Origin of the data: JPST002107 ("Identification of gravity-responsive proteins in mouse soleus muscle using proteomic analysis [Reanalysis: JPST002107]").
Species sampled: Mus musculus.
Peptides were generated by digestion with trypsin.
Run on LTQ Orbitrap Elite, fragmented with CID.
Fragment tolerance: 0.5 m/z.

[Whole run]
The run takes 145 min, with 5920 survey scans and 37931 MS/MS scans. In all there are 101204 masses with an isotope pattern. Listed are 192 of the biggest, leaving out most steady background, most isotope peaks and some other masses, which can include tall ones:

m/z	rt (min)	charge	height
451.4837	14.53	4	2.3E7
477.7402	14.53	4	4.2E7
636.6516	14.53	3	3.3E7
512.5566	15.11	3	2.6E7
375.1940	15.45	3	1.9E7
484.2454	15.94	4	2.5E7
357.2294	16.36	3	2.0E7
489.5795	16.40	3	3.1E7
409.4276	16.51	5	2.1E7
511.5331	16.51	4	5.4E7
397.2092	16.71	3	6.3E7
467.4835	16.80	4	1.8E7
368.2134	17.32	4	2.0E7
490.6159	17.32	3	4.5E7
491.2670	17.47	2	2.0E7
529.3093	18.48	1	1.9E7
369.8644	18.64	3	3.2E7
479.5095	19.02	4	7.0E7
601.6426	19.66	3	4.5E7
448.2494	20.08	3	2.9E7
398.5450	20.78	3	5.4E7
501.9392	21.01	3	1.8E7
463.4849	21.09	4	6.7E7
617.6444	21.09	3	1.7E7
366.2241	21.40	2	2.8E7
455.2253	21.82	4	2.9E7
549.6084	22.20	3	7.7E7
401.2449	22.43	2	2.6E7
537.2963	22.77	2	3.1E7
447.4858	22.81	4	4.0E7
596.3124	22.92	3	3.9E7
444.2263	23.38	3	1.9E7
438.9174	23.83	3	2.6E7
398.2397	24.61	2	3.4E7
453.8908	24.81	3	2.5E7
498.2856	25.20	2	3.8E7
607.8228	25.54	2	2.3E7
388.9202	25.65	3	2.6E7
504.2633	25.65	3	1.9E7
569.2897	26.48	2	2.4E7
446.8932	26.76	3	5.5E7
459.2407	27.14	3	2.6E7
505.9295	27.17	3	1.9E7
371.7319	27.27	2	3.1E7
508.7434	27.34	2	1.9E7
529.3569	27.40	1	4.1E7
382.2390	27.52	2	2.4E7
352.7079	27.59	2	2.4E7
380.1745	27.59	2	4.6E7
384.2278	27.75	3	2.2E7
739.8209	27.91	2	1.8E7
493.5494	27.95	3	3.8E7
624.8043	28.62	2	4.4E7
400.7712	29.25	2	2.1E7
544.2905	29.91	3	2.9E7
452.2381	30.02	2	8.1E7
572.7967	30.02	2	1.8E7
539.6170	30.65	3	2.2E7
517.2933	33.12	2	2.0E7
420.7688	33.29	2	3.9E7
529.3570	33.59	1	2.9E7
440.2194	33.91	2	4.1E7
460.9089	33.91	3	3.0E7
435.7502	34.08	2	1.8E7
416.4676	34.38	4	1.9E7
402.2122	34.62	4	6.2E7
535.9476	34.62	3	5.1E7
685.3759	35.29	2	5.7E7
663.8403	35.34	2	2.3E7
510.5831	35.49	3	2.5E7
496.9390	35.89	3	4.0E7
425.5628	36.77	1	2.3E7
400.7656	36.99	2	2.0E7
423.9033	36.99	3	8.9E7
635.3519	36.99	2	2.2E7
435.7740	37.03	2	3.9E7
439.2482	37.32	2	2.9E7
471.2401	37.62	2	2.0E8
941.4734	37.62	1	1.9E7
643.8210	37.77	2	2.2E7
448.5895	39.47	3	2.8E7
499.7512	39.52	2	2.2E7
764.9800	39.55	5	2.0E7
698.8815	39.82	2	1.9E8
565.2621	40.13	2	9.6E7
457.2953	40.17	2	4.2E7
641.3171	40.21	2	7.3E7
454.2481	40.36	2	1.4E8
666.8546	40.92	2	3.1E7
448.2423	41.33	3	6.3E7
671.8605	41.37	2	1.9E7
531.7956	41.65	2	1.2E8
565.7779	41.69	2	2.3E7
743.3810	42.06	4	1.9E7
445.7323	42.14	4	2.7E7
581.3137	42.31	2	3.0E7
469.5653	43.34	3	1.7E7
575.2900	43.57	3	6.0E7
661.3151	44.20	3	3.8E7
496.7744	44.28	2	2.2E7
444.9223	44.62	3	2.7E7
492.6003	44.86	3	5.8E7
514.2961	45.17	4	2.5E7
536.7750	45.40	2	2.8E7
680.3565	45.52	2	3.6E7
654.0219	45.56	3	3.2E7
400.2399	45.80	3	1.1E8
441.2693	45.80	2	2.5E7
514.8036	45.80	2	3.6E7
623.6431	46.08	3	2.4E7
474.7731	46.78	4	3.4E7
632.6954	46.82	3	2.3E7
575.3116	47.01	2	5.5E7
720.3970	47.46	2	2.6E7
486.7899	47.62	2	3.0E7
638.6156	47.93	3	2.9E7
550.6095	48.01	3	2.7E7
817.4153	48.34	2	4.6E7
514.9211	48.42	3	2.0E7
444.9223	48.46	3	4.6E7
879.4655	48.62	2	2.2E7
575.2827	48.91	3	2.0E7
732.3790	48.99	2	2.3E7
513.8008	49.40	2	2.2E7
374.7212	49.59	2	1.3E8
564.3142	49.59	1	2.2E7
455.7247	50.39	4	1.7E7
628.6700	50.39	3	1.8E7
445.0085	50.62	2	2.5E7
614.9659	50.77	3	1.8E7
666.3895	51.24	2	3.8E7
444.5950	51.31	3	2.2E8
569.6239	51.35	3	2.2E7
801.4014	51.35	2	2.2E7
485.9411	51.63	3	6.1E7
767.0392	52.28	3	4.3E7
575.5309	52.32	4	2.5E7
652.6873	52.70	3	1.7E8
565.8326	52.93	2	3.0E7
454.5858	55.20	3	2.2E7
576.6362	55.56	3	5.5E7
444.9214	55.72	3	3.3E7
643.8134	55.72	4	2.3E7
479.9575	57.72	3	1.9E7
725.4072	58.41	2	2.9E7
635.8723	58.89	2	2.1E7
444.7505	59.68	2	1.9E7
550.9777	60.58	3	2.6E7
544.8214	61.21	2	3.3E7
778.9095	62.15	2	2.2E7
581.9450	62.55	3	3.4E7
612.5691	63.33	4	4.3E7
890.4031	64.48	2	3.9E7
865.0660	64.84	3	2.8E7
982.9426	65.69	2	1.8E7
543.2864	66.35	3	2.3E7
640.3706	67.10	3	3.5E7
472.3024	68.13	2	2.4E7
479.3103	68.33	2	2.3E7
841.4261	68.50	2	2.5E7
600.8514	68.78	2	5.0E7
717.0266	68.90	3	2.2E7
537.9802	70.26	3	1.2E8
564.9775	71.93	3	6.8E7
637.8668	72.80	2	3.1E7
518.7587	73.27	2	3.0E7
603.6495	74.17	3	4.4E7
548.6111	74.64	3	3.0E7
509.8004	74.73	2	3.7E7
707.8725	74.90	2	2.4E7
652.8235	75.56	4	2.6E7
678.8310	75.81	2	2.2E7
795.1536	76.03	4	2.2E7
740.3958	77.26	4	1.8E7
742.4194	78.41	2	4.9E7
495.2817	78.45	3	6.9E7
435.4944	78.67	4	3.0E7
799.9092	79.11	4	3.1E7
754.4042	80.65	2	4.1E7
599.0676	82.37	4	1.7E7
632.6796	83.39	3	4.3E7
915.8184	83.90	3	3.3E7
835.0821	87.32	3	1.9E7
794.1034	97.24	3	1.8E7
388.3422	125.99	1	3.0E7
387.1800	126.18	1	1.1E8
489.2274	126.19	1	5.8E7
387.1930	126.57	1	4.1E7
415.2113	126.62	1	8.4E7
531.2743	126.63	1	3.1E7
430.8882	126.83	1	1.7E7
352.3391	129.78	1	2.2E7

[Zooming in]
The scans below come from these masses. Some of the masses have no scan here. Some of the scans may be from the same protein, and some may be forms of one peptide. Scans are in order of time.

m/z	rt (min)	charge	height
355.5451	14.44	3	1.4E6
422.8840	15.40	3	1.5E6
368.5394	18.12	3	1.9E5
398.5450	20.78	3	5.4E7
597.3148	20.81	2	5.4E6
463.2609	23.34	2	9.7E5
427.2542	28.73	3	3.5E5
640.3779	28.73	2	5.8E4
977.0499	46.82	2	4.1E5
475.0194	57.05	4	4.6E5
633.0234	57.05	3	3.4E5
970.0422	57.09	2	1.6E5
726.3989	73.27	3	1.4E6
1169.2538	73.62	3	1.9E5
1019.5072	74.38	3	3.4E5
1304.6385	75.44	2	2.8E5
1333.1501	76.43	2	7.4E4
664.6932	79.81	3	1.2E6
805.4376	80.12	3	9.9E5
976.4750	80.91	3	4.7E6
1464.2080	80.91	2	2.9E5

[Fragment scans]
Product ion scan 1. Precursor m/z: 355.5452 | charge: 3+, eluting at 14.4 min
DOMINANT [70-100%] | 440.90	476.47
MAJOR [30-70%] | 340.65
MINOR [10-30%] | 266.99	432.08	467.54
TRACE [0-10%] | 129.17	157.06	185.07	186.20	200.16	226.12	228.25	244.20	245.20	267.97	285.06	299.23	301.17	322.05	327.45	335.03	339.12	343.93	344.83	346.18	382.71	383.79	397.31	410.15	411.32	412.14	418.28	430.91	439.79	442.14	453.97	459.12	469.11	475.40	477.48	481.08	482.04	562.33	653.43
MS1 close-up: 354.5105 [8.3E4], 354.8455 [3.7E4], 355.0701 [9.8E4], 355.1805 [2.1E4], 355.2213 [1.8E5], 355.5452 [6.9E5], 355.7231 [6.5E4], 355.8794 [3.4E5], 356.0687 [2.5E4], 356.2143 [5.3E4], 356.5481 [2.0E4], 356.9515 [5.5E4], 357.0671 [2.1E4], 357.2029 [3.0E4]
Annotation: 244.20: y2 | 653.43: y5 | 327.45: y5 2+ | 383.79: y6 2+ | 440.90: y7 2+ | 476.47: y8 2+ | 185.07: b2 | 411.32: b7 2+ | 467.54: y8-H2O 2+ | 157.06: a2 | 432.08: y7-H2O 2+ or y7-NH3 2+
Top hit: LANLSK[Carbamidomethyl]HPK
Assignment confidence: 0.40
Also possible: LANLSKH[Carbamidomethyl]PK (0.35)
The site of the modification is ambiguous.
Protein: Creatine kinase M-type (Ckm, P07310), if the peptide is right

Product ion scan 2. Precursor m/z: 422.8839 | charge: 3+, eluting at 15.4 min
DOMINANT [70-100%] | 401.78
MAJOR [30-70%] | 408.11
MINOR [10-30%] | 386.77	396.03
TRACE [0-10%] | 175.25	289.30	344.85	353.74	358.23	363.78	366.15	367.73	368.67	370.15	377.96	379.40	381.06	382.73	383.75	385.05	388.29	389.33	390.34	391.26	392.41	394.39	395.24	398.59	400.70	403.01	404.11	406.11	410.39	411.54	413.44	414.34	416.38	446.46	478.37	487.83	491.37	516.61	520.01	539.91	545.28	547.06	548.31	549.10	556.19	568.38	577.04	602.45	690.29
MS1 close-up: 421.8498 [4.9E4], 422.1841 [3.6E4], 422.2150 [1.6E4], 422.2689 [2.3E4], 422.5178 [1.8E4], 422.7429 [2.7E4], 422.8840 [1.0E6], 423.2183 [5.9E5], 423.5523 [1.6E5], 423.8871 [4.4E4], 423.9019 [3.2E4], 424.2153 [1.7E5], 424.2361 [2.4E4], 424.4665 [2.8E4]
Annotation: 289.30: y4 2+ | 548.31: y8 2+ | 577.04: y9 2+ | 385.05: y9 3+
Top hit: [Carbamidomethyl]-GGNM[Oxidation]KEVFRR
Assignment confidence: 0.30
Protein: Creatine kinase M-type (Ckm, P07310), if the peptide is right

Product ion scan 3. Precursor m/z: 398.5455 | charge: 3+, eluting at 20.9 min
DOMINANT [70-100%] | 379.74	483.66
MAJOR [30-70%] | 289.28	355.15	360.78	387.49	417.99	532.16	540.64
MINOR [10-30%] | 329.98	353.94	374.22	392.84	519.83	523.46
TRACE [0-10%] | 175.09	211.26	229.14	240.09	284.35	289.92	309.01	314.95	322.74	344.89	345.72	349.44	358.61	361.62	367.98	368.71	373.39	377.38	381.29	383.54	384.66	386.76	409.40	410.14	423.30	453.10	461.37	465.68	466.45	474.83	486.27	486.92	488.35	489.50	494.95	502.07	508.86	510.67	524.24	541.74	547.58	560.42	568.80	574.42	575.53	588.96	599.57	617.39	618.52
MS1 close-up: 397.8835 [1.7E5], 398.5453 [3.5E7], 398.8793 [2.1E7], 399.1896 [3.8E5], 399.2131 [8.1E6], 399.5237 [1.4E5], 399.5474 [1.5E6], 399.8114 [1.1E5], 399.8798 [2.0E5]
Annotation: 175.09: y1 | 289.28: y4 2+ | 353.94: y5 2+ | 417.99: y6 2+ | 483.66: y7 2+ | 540.64: y8 2+ | 360.78: y8 3+ | 379.74: y9 3+ | 229.14: b3 | 488.35: b5 | 617.39: b6 | 510.67: b9 2+ | 392.84: precursor-H2O 3+ | 618.52: b6 isotope
Top hit: GGNMKEVFRR
Assignment confidence: 0.99
Protein: Creatine kinase M-type (Ckm, P07310)

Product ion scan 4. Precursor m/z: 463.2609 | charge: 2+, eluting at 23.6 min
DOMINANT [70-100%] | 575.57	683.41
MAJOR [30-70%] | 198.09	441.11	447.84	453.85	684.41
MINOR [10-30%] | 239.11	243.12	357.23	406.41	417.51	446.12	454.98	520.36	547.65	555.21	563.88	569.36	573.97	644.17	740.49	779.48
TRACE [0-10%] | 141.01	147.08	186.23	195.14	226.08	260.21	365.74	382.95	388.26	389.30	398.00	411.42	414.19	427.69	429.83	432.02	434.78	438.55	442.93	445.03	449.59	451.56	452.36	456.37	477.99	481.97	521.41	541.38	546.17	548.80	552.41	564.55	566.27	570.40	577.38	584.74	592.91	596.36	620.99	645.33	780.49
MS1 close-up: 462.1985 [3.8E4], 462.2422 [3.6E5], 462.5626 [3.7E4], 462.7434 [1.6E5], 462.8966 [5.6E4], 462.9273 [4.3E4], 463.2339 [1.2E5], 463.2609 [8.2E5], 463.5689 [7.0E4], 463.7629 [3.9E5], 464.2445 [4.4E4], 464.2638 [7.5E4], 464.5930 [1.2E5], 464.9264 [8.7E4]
Annotation: nothing assigned
Top hit: no reliable match

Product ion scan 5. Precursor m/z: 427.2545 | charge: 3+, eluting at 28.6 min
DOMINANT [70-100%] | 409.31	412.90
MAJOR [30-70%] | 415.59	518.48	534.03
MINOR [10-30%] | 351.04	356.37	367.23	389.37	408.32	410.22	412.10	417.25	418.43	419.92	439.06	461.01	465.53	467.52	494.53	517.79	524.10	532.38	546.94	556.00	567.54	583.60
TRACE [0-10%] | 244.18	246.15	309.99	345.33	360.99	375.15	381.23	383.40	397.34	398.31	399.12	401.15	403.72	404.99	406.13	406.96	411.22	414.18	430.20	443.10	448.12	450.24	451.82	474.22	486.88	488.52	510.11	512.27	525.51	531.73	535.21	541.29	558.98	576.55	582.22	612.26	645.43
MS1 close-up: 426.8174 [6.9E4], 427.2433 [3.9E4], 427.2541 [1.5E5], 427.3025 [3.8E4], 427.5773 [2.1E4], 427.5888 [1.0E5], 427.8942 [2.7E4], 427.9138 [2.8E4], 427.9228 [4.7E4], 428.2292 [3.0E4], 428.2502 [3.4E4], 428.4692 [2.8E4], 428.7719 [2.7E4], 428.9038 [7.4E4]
Annotation: 461.01: y4 | 532.38: y5 | 645.43: y6 | 415.59: y7 2+ | 465.53: y8 2+ | 534.03: y9 2+ | 356.37: y9 3+ | 583.60: y10 2+ | 389.37: y10 3+ | 351.04: b4 | 450.24: b5 | 467.52: b9 2+ | 524.10: b10 2+ | 567.54: b11 2+
Top hit: GGVHVK[Carbamidomethyl]LANLSK
Assignment confidence: 0.85
Protein: Creatine kinase M-type (Ckm, P07310)

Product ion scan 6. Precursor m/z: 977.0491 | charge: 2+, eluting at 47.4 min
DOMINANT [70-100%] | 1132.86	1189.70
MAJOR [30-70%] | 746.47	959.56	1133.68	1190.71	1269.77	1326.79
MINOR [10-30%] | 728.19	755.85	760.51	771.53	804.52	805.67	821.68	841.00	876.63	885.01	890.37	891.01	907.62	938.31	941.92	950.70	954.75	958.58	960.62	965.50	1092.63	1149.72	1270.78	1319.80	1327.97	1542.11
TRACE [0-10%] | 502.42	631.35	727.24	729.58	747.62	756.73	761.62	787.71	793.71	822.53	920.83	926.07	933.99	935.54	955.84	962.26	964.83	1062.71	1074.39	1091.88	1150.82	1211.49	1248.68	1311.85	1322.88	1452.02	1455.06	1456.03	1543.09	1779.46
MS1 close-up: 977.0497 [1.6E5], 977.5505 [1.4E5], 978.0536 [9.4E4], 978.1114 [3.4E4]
Annotation: 502.42: y4 | 631.35: y5 | 760.51: y6 | 907.62: y7 | 1092.63: y8 | 1189.70: y9 | 1326.79: y10 | 1455.06: y11 | 728.19: y11 2+ | 771.53: y12 2+ | 885.01: y14 2+ | 920.83: y15 2+ | 1322.88: b11 | 1452.02: b12 | 746.47: b7-H2O | 761.62: y6 isotope | 1190.71: y9 isotope | 1327.97: y10 isotope | 1456.03: y11 isotope
Top hit: LANLSKHPK[Carbamidomethyl]FEEILTR
Assignment confidence: 0.60
Also possible: LANLSK[Carbamidomethyl]HPKFEEILTR (0.05); LANLSKH[Carbamidomethyl]PKFEEILTR (0.05)
The site of the modification is ambiguous.
Protein: Creatine kinase M-type (Ckm, P07310), if the peptide is right

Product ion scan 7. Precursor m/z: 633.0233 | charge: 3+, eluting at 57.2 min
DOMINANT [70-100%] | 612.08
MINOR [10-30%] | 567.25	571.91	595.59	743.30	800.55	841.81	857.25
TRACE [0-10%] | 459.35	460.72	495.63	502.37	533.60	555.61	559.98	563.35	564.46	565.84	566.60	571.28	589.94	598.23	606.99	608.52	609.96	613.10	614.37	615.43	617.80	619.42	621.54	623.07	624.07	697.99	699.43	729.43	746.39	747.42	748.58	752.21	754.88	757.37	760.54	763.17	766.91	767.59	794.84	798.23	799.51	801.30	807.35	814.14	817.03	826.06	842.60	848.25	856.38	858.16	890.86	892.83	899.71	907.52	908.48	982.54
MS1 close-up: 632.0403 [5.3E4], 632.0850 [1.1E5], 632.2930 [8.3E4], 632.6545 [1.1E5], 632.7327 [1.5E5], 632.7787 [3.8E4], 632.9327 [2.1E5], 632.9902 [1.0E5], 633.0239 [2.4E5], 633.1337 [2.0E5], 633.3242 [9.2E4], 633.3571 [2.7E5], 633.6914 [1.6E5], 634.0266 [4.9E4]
Annotation: 760.54: y6 | 907.52: y7 | 567.25: y9 2+ | 799.51: y13 2+ | 857.25: y14 2+ | 571.91: y14 3+ | 595.59: y15 3+ | 754.88: b13 2+ | 747.42: b7-H2O | 743.30: y12 2+ or y6-NH3 | 748.58: b7-H2O isotope | 908.48: y7 isotope
Top hit: LAN[Deamidated]LSKHPKFEEILTR
Assignment confidence: 0.90
Protein: Creatine kinase M-type (Ckm, P07310)

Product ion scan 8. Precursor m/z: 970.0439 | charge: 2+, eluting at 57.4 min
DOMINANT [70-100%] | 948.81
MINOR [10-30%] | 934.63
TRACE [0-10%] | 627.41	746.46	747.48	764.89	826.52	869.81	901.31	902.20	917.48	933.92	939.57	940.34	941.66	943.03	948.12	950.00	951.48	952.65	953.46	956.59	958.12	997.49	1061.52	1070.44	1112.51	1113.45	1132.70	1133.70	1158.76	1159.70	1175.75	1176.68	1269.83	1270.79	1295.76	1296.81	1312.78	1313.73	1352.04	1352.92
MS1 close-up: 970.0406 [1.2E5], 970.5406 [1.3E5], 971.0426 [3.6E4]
Annotation: 1175.75: y9 | 1312.78: y10 | 1158.76: y9-NH3 | 1295.76: y10-NH3 | 746.46: b7-H2O | 1159.70: y9-NH3 isotope | 1176.68: y9 isotope | 1296.81: y10-NH3 isotope | 1313.73: y10 isotope
Top hit: LANLSKHPK[Carbamyl]FEEILTR
Assignment confidence: 0.30
Protein: Creatine kinase M-type (Ckm, P07310), if the peptide is right

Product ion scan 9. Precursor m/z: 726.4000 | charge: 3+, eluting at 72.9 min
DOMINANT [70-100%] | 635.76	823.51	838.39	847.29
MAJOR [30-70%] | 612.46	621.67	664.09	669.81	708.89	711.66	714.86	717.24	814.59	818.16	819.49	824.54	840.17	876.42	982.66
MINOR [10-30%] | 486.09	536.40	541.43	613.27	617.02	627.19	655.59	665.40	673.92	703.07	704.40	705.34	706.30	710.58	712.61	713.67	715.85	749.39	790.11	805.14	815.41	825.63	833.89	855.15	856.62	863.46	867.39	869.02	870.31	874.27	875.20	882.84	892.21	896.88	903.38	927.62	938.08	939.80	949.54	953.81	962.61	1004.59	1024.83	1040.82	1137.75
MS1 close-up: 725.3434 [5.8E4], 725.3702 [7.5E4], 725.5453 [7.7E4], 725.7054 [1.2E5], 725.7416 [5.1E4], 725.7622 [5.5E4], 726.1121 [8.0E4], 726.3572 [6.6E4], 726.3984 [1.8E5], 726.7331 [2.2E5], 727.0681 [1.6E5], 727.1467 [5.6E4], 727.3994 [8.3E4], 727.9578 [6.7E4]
Annotation: 536.40: y4 | 665.40: y5 | 823.51: y7 | 939.80: y17 2+ | 669.81: y18 3+ | 541.43: b5 | 856.62: b8 | 927.62: b9 | 621.67: b12 2+ | 704.40: y6-H2O | 705.34: y6-NH3 | 824.54: y7 isotope
Top hit: AVEKLSVEALNSLTGEFK[Carbamidomethyl]GK
Assignment confidence: 0.60
Also possible: AVEKLSVEALNSLTGEFKGK[Carbamidomethyl] (0.05); AVEKLSVEALNSLTGE[Carbamidomethyl]FKGK (0.05)
The site of the modification is ambiguous.
Protein: Creatine kinase M-type (Ckm, P07310), if the peptide is right

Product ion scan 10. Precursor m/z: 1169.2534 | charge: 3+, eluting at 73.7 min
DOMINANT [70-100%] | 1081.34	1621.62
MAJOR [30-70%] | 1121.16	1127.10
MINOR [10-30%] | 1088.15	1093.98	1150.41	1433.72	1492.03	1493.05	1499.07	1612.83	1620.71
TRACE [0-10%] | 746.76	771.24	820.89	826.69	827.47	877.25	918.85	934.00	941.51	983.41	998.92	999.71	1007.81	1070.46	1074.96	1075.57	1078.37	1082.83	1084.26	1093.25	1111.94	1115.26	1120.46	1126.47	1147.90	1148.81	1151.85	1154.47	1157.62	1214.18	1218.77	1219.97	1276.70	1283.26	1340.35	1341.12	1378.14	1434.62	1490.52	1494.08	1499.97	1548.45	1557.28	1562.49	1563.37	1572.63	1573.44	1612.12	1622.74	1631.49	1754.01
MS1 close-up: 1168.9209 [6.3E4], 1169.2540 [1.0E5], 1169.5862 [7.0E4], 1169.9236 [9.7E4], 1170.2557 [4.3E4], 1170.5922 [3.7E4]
Annotation: 1754.01: y17 | 934.00: y18 2+ | 1093.98: y21 2+ | 1150.41: y22 2+ | 1218.77: y23 2+ | 1283.26: y24 2+ | 1340.35: y25 2+ | 1433.72: y26 2+ | 1499.07: y27 2+ | 1572.63: y28 2+ | 1620.71: y29 2+ | 1081.34: y29 3+ | 941.51: b8 | 1070.46: b9 | 1562.49: b29 2+ | 877.25: b15 2+ or y17 2+ | 1612.12: y29-H2O 2+ or y29-NH3 2+ | 1621.62: b14-H2O or b30-H2O 2+
Top hit: AGHPFMWNEHLGYVLTC[Carbamidomethyl]PSN[Deamidated]LGTGLRGGVHVK
Assignment confidence: 0.70
Also possible: AGHPFMWNEHLGYVLTC[Carbamidomethyl]PSNLGTGLR[Deamidated]GGVHVK (0.10)
The site of the modification is ambiguous.
Protein: Creatine kinase M-type (Ckm, P07310)

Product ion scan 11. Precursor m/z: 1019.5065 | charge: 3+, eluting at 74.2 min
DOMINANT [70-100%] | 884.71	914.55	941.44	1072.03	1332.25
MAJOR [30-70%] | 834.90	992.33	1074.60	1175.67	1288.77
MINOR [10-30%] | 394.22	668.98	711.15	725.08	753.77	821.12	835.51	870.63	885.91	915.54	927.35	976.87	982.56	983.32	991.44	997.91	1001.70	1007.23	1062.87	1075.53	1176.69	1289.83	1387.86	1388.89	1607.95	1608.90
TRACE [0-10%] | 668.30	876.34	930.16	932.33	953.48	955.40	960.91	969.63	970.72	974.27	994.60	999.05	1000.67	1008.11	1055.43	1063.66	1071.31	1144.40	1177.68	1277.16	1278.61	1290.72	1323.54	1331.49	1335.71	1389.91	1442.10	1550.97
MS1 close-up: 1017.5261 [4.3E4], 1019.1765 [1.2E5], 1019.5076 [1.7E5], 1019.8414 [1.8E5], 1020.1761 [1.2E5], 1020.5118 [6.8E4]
Annotation: 914.55: y9 | 1074.60: y10 | 1175.67: y11 | 1288.77: y12 | 1387.86: y13 | 1550.97: y14 | 1607.95: y15 | 1144.40: y20 2+ | 976.87: y26 3+ | 394.22: b4 | 1335.71: b11 | 668.30: b11 2+ | 725.08: b12 2+ | 753.77: b13 2+ | 834.90: b14 2+ | 884.71: b15 2+ | 941.44: b16 2+ | 991.44: b17 2+ | 1277.16: b22 2+ | 982.56: b17-H2O 2+ | 915.54: y9 isotope | 1075.53: y10 isotope | 1176.69: y11 isotope | 1289.83: y12 isotope | 1388.89: y13 isotope | 1608.90: y15 isotope
Top hit: KAGHPFMWNEHLGYVLTC[Carbamidomethyl]PSNLGTGLR as its M+1 isotope
Assignment confidence: 0.60
Also possible: KAGHPFMWN[Deamidated]EHLGYVLTC[Carbamidomethyl]PSNLGTGLR (0.05)
Protein: Creatine kinase M-type (Ckm, P07310), if the peptide is right

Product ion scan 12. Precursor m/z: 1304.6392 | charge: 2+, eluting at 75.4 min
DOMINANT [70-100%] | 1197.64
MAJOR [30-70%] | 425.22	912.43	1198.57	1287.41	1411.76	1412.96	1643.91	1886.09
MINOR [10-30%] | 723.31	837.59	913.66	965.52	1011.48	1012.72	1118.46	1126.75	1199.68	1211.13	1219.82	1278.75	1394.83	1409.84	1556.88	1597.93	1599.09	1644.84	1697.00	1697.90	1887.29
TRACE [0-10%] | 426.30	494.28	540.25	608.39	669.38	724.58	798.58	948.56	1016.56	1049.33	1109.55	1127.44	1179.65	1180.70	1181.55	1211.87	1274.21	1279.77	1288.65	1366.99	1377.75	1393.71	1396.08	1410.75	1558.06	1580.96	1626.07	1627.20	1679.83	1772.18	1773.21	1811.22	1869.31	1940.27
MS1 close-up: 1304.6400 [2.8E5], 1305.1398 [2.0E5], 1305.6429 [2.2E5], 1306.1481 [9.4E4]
Annotation: 425.22: y3 | 540.25: y4 | 669.38: y5 | 798.58: y6 | 912.43: y7 | 1011.48: y8 | 1197.64: y9 | 1409.84: y11 | 1556.88: y12 | 1643.91: y13 | 1772.18: y14 | 1886.09: y15 | 1126.75: y18 2+ | 1219.82: y19 2+ | 494.28: b4 | 608.39: b5 | 723.31: b6 | 837.59: b7 | 965.52: b8 | 1411.76: b12 | 1597.93: b13 | 1697.00: b14 | 1811.22: b15 | 1940.27: b16 | 1179.65: y9-H2O | 1180.70: y9-NH3 | 1278.75: y10-H2O | 1626.07: y13-H2O | 1049.33: y17-H2O 2+ | 948.56: b8-NH3 | 1393.71: b12-H2O | 1394.83: b12-NH3 | 1580.96: b13-NH3 | 1679.83: b14-NH3 | 426.30: y3 isotope | 1198.57: y9 isotope | 1410.75: y11 isotope | 1558.06: y12 isotope | 1599.09: b13 isotope | 1627.20: y13-H2O isotope | 1644.84: y13 isotope | 1697.90: b14 isotope | 1773.21: y14 isotope | 1887.29: y15 isotope
Top hit: GIWHNDNKSFLVWVNEEDHLR
Assignment confidence: 0.99
Protein: Creatine kinase M-type (Ckm, P07310)

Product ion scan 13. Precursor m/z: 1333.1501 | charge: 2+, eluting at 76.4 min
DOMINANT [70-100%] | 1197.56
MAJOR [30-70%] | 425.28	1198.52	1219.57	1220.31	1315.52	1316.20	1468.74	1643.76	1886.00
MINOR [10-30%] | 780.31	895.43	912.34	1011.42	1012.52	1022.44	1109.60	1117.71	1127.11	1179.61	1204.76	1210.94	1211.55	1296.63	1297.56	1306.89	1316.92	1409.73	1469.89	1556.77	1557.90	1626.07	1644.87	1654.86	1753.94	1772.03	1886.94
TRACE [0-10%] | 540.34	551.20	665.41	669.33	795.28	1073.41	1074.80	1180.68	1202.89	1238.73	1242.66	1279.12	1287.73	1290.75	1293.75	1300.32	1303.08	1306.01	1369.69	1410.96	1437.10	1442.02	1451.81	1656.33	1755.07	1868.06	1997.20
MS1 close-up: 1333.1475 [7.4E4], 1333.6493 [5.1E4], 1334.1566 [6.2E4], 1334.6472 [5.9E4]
Relative to scan 12, the neutral mass is about 57.02 Da heavier. Recurring here: scan 12's y8, y9, y11, y12, y13, y14, y15 and y19 2+. Shifted by that mass: scan 12's b4 to 551.20, b5 to 665.41, b6 to 780.31, b8 to 1022.44, b12 to 1468.74.
Annotation: 425.28: y3 | 540.34: y4 | 669.33: y5 | 912.34: y7 | 1011.42: y8 | 1197.56: y9 | 1296.63: y10 | 1409.73: y11 | 1556.77: y12 | 1643.76: y13 | 1772.03: y14 | 1886.00: y15 | 1219.57: y19 2+ | 551.20: b4 | 665.41: b5 | 780.31: b6 | 1022.44: b8 | 1109.60: b9 | 1369.69: b11 | 1468.74: b12 | 1654.86: b13 | 895.43: y7-NH3 | 1179.61: y9-H2O | 1117.71: y18-H2O 2+ | 1238.73: b10-H2O | 1753.94: b14 or y14-H2O | 1012.52: y8 isotope | 1180.68: y9-H2O isotope | 1198.52: y9 isotope | 1297.56: y10 isotope | 1469.89: b12 isotope | 1557.90: y12 isotope | 1644.87: y13 isotope | 1886.94: y15 isotope
Top hit: [Carbamidomethyl]-GIWHNDNKSFLVWVNEEDHLR
Assignment confidence: 0.70
Protein: Creatine kinase M-type (Ckm, P07310), if the peptide is right

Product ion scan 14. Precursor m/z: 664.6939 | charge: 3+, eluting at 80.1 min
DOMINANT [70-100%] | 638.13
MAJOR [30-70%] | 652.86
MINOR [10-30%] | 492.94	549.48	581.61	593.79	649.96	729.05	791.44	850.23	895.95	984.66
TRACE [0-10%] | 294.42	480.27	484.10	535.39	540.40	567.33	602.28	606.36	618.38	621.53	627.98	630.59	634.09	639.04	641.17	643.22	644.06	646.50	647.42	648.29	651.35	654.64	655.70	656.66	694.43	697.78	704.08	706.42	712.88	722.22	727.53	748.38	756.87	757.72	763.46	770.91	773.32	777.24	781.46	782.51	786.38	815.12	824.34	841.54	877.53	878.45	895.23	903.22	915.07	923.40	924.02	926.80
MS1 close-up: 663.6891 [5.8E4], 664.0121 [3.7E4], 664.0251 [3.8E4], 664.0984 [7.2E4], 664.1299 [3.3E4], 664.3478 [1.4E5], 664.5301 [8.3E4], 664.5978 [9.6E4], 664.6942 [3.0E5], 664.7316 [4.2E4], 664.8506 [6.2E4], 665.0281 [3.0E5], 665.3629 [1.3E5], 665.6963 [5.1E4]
Annotation: 480.27: y4 | 694.43: y6 | 781.46: y7 | 984.66: b9 | 492.94: b9 2+ | 549.48: b10 2+ | 606.36: b11 2+ | 649.96: b12 2+ | 706.42: b13 2+ | 850.23: b16 2+ | 763.46: y7-H2O | 877.53: y8-H2O | 782.51: y7 isotope
Top hit: [Carbamidomethyl]-AVEKLSVEALNSLTGEFK
Assignment confidence: 0.35
Also possible: AVEKLSVE[Carbamidomethyl]ALNSLTGEFK (0.20); AVEK[Carbamidomethyl]LSVEALNSLTGEFK (0.15); AVE[Carbamidomethyl]KLSVEALNSLTGEFK (0.05)
The site of the modification is ambiguous.
Protein: Creatine kinase M-type (Ckm, P07310), if the peptide is right

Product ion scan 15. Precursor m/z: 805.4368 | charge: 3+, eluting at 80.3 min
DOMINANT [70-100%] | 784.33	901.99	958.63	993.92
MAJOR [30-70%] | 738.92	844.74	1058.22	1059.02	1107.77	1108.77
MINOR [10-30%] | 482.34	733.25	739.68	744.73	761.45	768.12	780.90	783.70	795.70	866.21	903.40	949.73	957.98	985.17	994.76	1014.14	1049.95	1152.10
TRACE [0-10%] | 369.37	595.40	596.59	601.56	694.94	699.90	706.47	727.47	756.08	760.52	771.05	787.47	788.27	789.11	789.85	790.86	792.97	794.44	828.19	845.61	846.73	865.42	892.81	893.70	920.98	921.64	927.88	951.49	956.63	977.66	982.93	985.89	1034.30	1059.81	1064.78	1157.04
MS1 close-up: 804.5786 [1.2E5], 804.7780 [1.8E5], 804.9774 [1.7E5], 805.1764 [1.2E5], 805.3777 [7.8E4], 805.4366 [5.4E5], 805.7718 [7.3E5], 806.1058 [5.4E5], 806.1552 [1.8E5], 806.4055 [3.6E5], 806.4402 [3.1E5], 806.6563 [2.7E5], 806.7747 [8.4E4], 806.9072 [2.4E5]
Annotation: 744.73: y12 2+ | 844.74: y14 2+ | 957.98: y16 2+ | 993.92: y17 2+ | 1058.22: y18 2+ | 1107.77: y19 2+ | 738.92: y19 3+ | 768.12: y20 3+ | 727.47: b7 | 482.34: b5-H2O
Top hit: LSVEALNSLTGEFK[Carbamidomethyl]GKYYPLK
Assignment confidence: 0.15
Also possible: LSVEALNSLTGEFKGK[Carbamidomethyl]YYPLK (0.15); LSVEALNSLTGE[Carbamidomethyl]FKGKYYPLK (0.05)
The site of the modification is ambiguous.
Protein: Creatine kinase M-type (Ckm, P07310), if the peptide is right

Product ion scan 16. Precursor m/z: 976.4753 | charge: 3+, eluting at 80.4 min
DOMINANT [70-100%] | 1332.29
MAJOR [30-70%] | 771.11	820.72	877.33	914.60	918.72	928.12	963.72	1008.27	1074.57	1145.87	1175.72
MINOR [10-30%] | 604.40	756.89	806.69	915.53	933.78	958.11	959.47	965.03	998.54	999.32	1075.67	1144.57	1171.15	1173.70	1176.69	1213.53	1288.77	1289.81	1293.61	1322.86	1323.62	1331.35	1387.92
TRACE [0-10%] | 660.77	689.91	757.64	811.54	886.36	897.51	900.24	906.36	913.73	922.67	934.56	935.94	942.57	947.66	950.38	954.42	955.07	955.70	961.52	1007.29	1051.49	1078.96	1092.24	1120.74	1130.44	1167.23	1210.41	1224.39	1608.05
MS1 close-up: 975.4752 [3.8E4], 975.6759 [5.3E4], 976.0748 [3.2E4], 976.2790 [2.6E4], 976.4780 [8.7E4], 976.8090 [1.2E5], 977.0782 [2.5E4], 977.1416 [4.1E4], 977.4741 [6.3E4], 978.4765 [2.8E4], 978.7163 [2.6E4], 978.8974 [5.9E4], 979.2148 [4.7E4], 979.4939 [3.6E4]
Annotation: 914.60: y9 | 1074.57: y10 | 1175.72: y11 | 1288.77: y12 | 1387.92: y13 | 1608.05: y15 | 1051.49: y19 2+ | 604.40: b10 2+ | 771.11: b13 2+ | 820.72: b14 2+ | 877.33: b15 2+ | 1213.53: b21 2+ | 897.51: y9-NH3 | 1322.86: y23-H2O 2+ | 811.54: b14-H2O 2+ | 998.54: b17-H2O 2+ | 918.72: b25 3+ or b16-H2O 2+ | 915.53: y9 isotope | 1075.67: y10 isotope | 1176.69: y11 isotope | 1289.81: y12 isotope
Top hit: AGHPFMWNEHLGYVLTC[Carbamidomethyl]PSNLGTGLR
Assignment confidence: 0.90
Protein: Creatine kinase M-type (Ckm, P07310)

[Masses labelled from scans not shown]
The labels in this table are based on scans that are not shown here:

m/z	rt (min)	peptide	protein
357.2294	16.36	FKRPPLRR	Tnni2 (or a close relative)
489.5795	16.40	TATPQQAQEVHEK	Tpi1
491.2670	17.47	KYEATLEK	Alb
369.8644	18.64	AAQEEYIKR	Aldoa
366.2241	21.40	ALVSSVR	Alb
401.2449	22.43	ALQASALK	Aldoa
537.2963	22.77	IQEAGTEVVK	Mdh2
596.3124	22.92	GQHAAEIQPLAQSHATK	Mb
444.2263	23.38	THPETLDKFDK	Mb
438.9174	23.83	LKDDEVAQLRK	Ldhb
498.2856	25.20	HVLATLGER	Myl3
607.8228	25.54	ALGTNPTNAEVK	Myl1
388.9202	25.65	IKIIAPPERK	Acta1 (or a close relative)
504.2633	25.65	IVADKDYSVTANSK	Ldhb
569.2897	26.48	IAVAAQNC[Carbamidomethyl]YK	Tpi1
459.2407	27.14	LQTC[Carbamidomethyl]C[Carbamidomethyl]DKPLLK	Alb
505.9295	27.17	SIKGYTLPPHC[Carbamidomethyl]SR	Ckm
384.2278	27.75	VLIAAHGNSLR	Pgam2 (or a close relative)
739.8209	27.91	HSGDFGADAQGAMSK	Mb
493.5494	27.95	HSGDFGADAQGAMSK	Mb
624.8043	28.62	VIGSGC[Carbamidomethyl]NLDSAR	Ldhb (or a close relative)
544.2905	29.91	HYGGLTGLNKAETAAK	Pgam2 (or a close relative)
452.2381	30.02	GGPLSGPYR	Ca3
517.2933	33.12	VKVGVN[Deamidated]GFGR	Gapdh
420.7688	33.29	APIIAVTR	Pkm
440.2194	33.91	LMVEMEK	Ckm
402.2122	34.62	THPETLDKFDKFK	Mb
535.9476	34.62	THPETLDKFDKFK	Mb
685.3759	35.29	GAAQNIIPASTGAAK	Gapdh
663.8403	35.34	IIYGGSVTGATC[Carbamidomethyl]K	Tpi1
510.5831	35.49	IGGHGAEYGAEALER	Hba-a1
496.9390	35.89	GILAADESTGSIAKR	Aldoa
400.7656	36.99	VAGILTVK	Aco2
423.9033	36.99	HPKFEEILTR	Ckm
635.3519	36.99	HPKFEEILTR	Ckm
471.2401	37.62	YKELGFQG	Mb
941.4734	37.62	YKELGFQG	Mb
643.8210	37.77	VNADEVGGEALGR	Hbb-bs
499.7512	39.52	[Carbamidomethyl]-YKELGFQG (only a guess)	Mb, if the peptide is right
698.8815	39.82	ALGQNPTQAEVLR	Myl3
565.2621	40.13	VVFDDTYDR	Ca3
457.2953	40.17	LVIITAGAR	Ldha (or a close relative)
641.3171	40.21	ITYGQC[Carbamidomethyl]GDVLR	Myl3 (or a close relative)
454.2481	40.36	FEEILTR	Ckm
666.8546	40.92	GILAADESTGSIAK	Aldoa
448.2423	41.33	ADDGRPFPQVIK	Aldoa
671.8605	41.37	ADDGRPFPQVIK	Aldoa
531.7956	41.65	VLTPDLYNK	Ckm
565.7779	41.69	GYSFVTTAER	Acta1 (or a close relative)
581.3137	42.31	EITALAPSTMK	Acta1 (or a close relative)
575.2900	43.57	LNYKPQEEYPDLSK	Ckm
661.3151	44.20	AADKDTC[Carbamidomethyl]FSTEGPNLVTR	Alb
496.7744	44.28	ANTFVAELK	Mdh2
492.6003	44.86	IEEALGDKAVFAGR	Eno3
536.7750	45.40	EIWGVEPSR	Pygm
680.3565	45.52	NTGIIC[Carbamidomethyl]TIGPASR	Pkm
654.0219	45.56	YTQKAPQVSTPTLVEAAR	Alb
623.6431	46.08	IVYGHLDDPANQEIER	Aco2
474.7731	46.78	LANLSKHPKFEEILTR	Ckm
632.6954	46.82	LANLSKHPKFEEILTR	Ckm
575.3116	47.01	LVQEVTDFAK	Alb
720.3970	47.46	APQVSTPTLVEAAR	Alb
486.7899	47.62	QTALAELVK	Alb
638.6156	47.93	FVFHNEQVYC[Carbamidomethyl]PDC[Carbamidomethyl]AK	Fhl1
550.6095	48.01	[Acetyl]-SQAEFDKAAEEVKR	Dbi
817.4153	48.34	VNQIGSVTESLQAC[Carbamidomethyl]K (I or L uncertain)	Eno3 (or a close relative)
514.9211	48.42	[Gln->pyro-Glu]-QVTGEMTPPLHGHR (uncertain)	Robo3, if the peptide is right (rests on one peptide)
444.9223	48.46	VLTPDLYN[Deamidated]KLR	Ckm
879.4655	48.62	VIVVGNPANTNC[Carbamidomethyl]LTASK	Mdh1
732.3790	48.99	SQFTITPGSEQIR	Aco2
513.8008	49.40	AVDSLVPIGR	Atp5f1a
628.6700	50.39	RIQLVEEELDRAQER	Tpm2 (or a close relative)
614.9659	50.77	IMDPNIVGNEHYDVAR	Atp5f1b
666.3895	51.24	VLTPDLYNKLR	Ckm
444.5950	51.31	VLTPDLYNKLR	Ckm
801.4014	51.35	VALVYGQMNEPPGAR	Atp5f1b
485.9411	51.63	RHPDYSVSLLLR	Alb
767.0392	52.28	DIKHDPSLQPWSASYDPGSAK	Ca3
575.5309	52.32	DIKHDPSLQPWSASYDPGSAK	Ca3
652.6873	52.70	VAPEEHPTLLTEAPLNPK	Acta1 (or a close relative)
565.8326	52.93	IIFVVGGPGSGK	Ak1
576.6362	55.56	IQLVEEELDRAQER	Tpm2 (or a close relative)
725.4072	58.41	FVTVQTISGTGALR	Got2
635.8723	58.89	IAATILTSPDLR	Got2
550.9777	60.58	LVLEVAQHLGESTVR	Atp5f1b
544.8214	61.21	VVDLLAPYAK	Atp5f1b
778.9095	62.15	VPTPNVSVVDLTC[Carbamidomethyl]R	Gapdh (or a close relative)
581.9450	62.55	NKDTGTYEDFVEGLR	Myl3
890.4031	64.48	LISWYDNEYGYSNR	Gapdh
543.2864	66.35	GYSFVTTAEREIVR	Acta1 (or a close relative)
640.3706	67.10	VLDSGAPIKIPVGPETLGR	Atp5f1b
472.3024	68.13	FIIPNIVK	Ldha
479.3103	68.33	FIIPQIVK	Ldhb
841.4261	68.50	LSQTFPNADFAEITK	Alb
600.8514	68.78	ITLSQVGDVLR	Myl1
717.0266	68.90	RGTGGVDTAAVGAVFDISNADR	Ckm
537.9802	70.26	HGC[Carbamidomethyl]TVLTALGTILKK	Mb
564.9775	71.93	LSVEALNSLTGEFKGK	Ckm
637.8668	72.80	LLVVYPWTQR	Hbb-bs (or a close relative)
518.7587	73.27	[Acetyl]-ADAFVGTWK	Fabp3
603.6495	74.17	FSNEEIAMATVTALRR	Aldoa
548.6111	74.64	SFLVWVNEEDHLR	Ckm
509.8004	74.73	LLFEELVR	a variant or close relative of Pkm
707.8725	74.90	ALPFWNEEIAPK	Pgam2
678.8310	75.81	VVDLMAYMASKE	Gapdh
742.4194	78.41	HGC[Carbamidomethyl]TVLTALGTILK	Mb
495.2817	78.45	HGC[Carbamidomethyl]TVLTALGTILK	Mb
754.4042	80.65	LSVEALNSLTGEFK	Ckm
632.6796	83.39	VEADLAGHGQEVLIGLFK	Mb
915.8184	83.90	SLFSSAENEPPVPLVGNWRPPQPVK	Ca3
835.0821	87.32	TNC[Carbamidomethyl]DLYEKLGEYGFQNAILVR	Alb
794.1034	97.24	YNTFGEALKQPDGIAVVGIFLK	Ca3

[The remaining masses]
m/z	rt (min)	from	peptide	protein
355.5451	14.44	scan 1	LANLSK[Carbamidomethyl]HPK (only a guess)	Ckm, if the peptide is right
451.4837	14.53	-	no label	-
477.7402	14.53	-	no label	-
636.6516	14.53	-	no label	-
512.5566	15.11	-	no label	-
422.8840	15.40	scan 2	[Carbamidomethyl]-GGNM[Oxidation]KEVFRR (only a guess)	Ckm, if the peptide is right
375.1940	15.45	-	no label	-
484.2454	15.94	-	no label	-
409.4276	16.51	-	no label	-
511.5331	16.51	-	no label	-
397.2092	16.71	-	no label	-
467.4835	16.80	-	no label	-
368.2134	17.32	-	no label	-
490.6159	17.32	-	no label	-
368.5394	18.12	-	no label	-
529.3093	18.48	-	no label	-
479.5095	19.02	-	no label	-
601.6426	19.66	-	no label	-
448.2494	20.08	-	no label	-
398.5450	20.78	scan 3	GGNMKEVFRR	Ckm
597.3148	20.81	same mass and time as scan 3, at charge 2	GGNMKEVFRR	Ckm
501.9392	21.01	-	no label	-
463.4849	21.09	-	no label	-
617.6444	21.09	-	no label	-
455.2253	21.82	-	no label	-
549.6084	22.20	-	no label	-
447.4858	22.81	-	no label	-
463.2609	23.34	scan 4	no label	-
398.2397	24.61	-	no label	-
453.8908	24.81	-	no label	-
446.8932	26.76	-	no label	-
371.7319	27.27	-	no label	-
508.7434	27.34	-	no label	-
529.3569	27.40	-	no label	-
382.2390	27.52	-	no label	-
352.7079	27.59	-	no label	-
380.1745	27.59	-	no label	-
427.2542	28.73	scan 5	GGVHVK[Carbamidomethyl]LANLSK	Ckm
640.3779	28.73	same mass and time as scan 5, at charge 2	GGVHVK[Carbamidomethyl]LANLSK	Ckm
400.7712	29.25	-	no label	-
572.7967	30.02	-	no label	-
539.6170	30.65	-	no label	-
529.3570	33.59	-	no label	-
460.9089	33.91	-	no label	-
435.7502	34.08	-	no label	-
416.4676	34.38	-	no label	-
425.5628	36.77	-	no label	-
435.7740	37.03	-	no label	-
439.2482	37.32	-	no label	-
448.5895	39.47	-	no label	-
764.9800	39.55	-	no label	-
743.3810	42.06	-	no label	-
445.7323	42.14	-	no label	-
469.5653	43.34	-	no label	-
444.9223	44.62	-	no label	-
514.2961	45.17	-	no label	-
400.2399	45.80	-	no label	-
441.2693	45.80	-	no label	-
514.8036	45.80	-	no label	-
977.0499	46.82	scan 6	LANLSKHPK[Carbamidomethyl]FEEILTR (uncertain)	Ckm, if the peptide is right
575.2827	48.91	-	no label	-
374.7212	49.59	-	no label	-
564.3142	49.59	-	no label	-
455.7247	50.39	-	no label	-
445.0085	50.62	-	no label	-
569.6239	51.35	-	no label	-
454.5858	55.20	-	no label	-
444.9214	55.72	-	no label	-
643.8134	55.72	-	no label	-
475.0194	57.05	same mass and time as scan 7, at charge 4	LAN[Deamidated]LSKHPKFEEILTR	Ckm
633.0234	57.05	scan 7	LAN[Deamidated]LSKHPKFEEILTR	Ckm
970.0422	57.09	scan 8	LANLSKHPK[Carbamyl]FEEILTR (only a guess)	Ckm, if the peptide is right
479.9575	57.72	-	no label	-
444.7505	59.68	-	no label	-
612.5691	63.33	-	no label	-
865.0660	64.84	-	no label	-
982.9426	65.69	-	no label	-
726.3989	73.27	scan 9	AVEKLSVEALNSLTGEFK[Carbamidomethyl]GK (uncertain)	Ckm, if the peptide is right
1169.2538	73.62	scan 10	AGHPFMWNEHLGYVLTC[Carbamidomethyl]PSN[Deamidated]LGTGLRGGVHVK (site uncertain)	Ckm
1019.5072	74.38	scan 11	KAGHPFMWNEHLGYVLTC[Carbamidomethyl]PSNLGTGLR as its M+1 isotope (uncertain)	Ckm, if the peptide is right
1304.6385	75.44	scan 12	GIWHNDNKSFLVWVNEEDHLR	Ckm
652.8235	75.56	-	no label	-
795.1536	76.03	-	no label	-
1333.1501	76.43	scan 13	[Carbamidomethyl]-GIWHNDNKSFLVWVNEEDHLR (uncertain)	Ckm, if the peptide is right
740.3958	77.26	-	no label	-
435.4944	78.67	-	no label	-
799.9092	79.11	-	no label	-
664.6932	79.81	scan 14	[Carbamidomethyl]-AVEKLSVEALNSLTGEFK (only a guess)	Ckm, if the peptide is right
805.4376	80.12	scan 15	LSVEALNSLTGEFK[Carbamidomethyl]GKYYPLK (only a guess)	Ckm, if the peptide is right
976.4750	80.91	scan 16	AGHPFMWNEHLGYVLTC[Carbamidomethyl]PSNLGTGLR	Ckm
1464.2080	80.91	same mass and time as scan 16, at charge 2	AGHPFMWNEHLGYVLTC[Carbamidomethyl]PSNLGTGLR	Ckm
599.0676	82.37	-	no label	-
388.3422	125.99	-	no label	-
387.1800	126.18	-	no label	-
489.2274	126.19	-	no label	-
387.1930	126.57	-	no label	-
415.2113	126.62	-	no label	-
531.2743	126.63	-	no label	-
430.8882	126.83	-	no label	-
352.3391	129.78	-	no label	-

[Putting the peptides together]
- Scans 3, 5, 7, 10, 12 and 16: 6 peptides of Creatine kinase M-type (Ckm, P07310). These scans cover residues 216-236, 243-252 and 267-314 of its 381 residues. Scans 1, 2, 6, 8, 9, 11, 13, 14 and 15 may belong here too.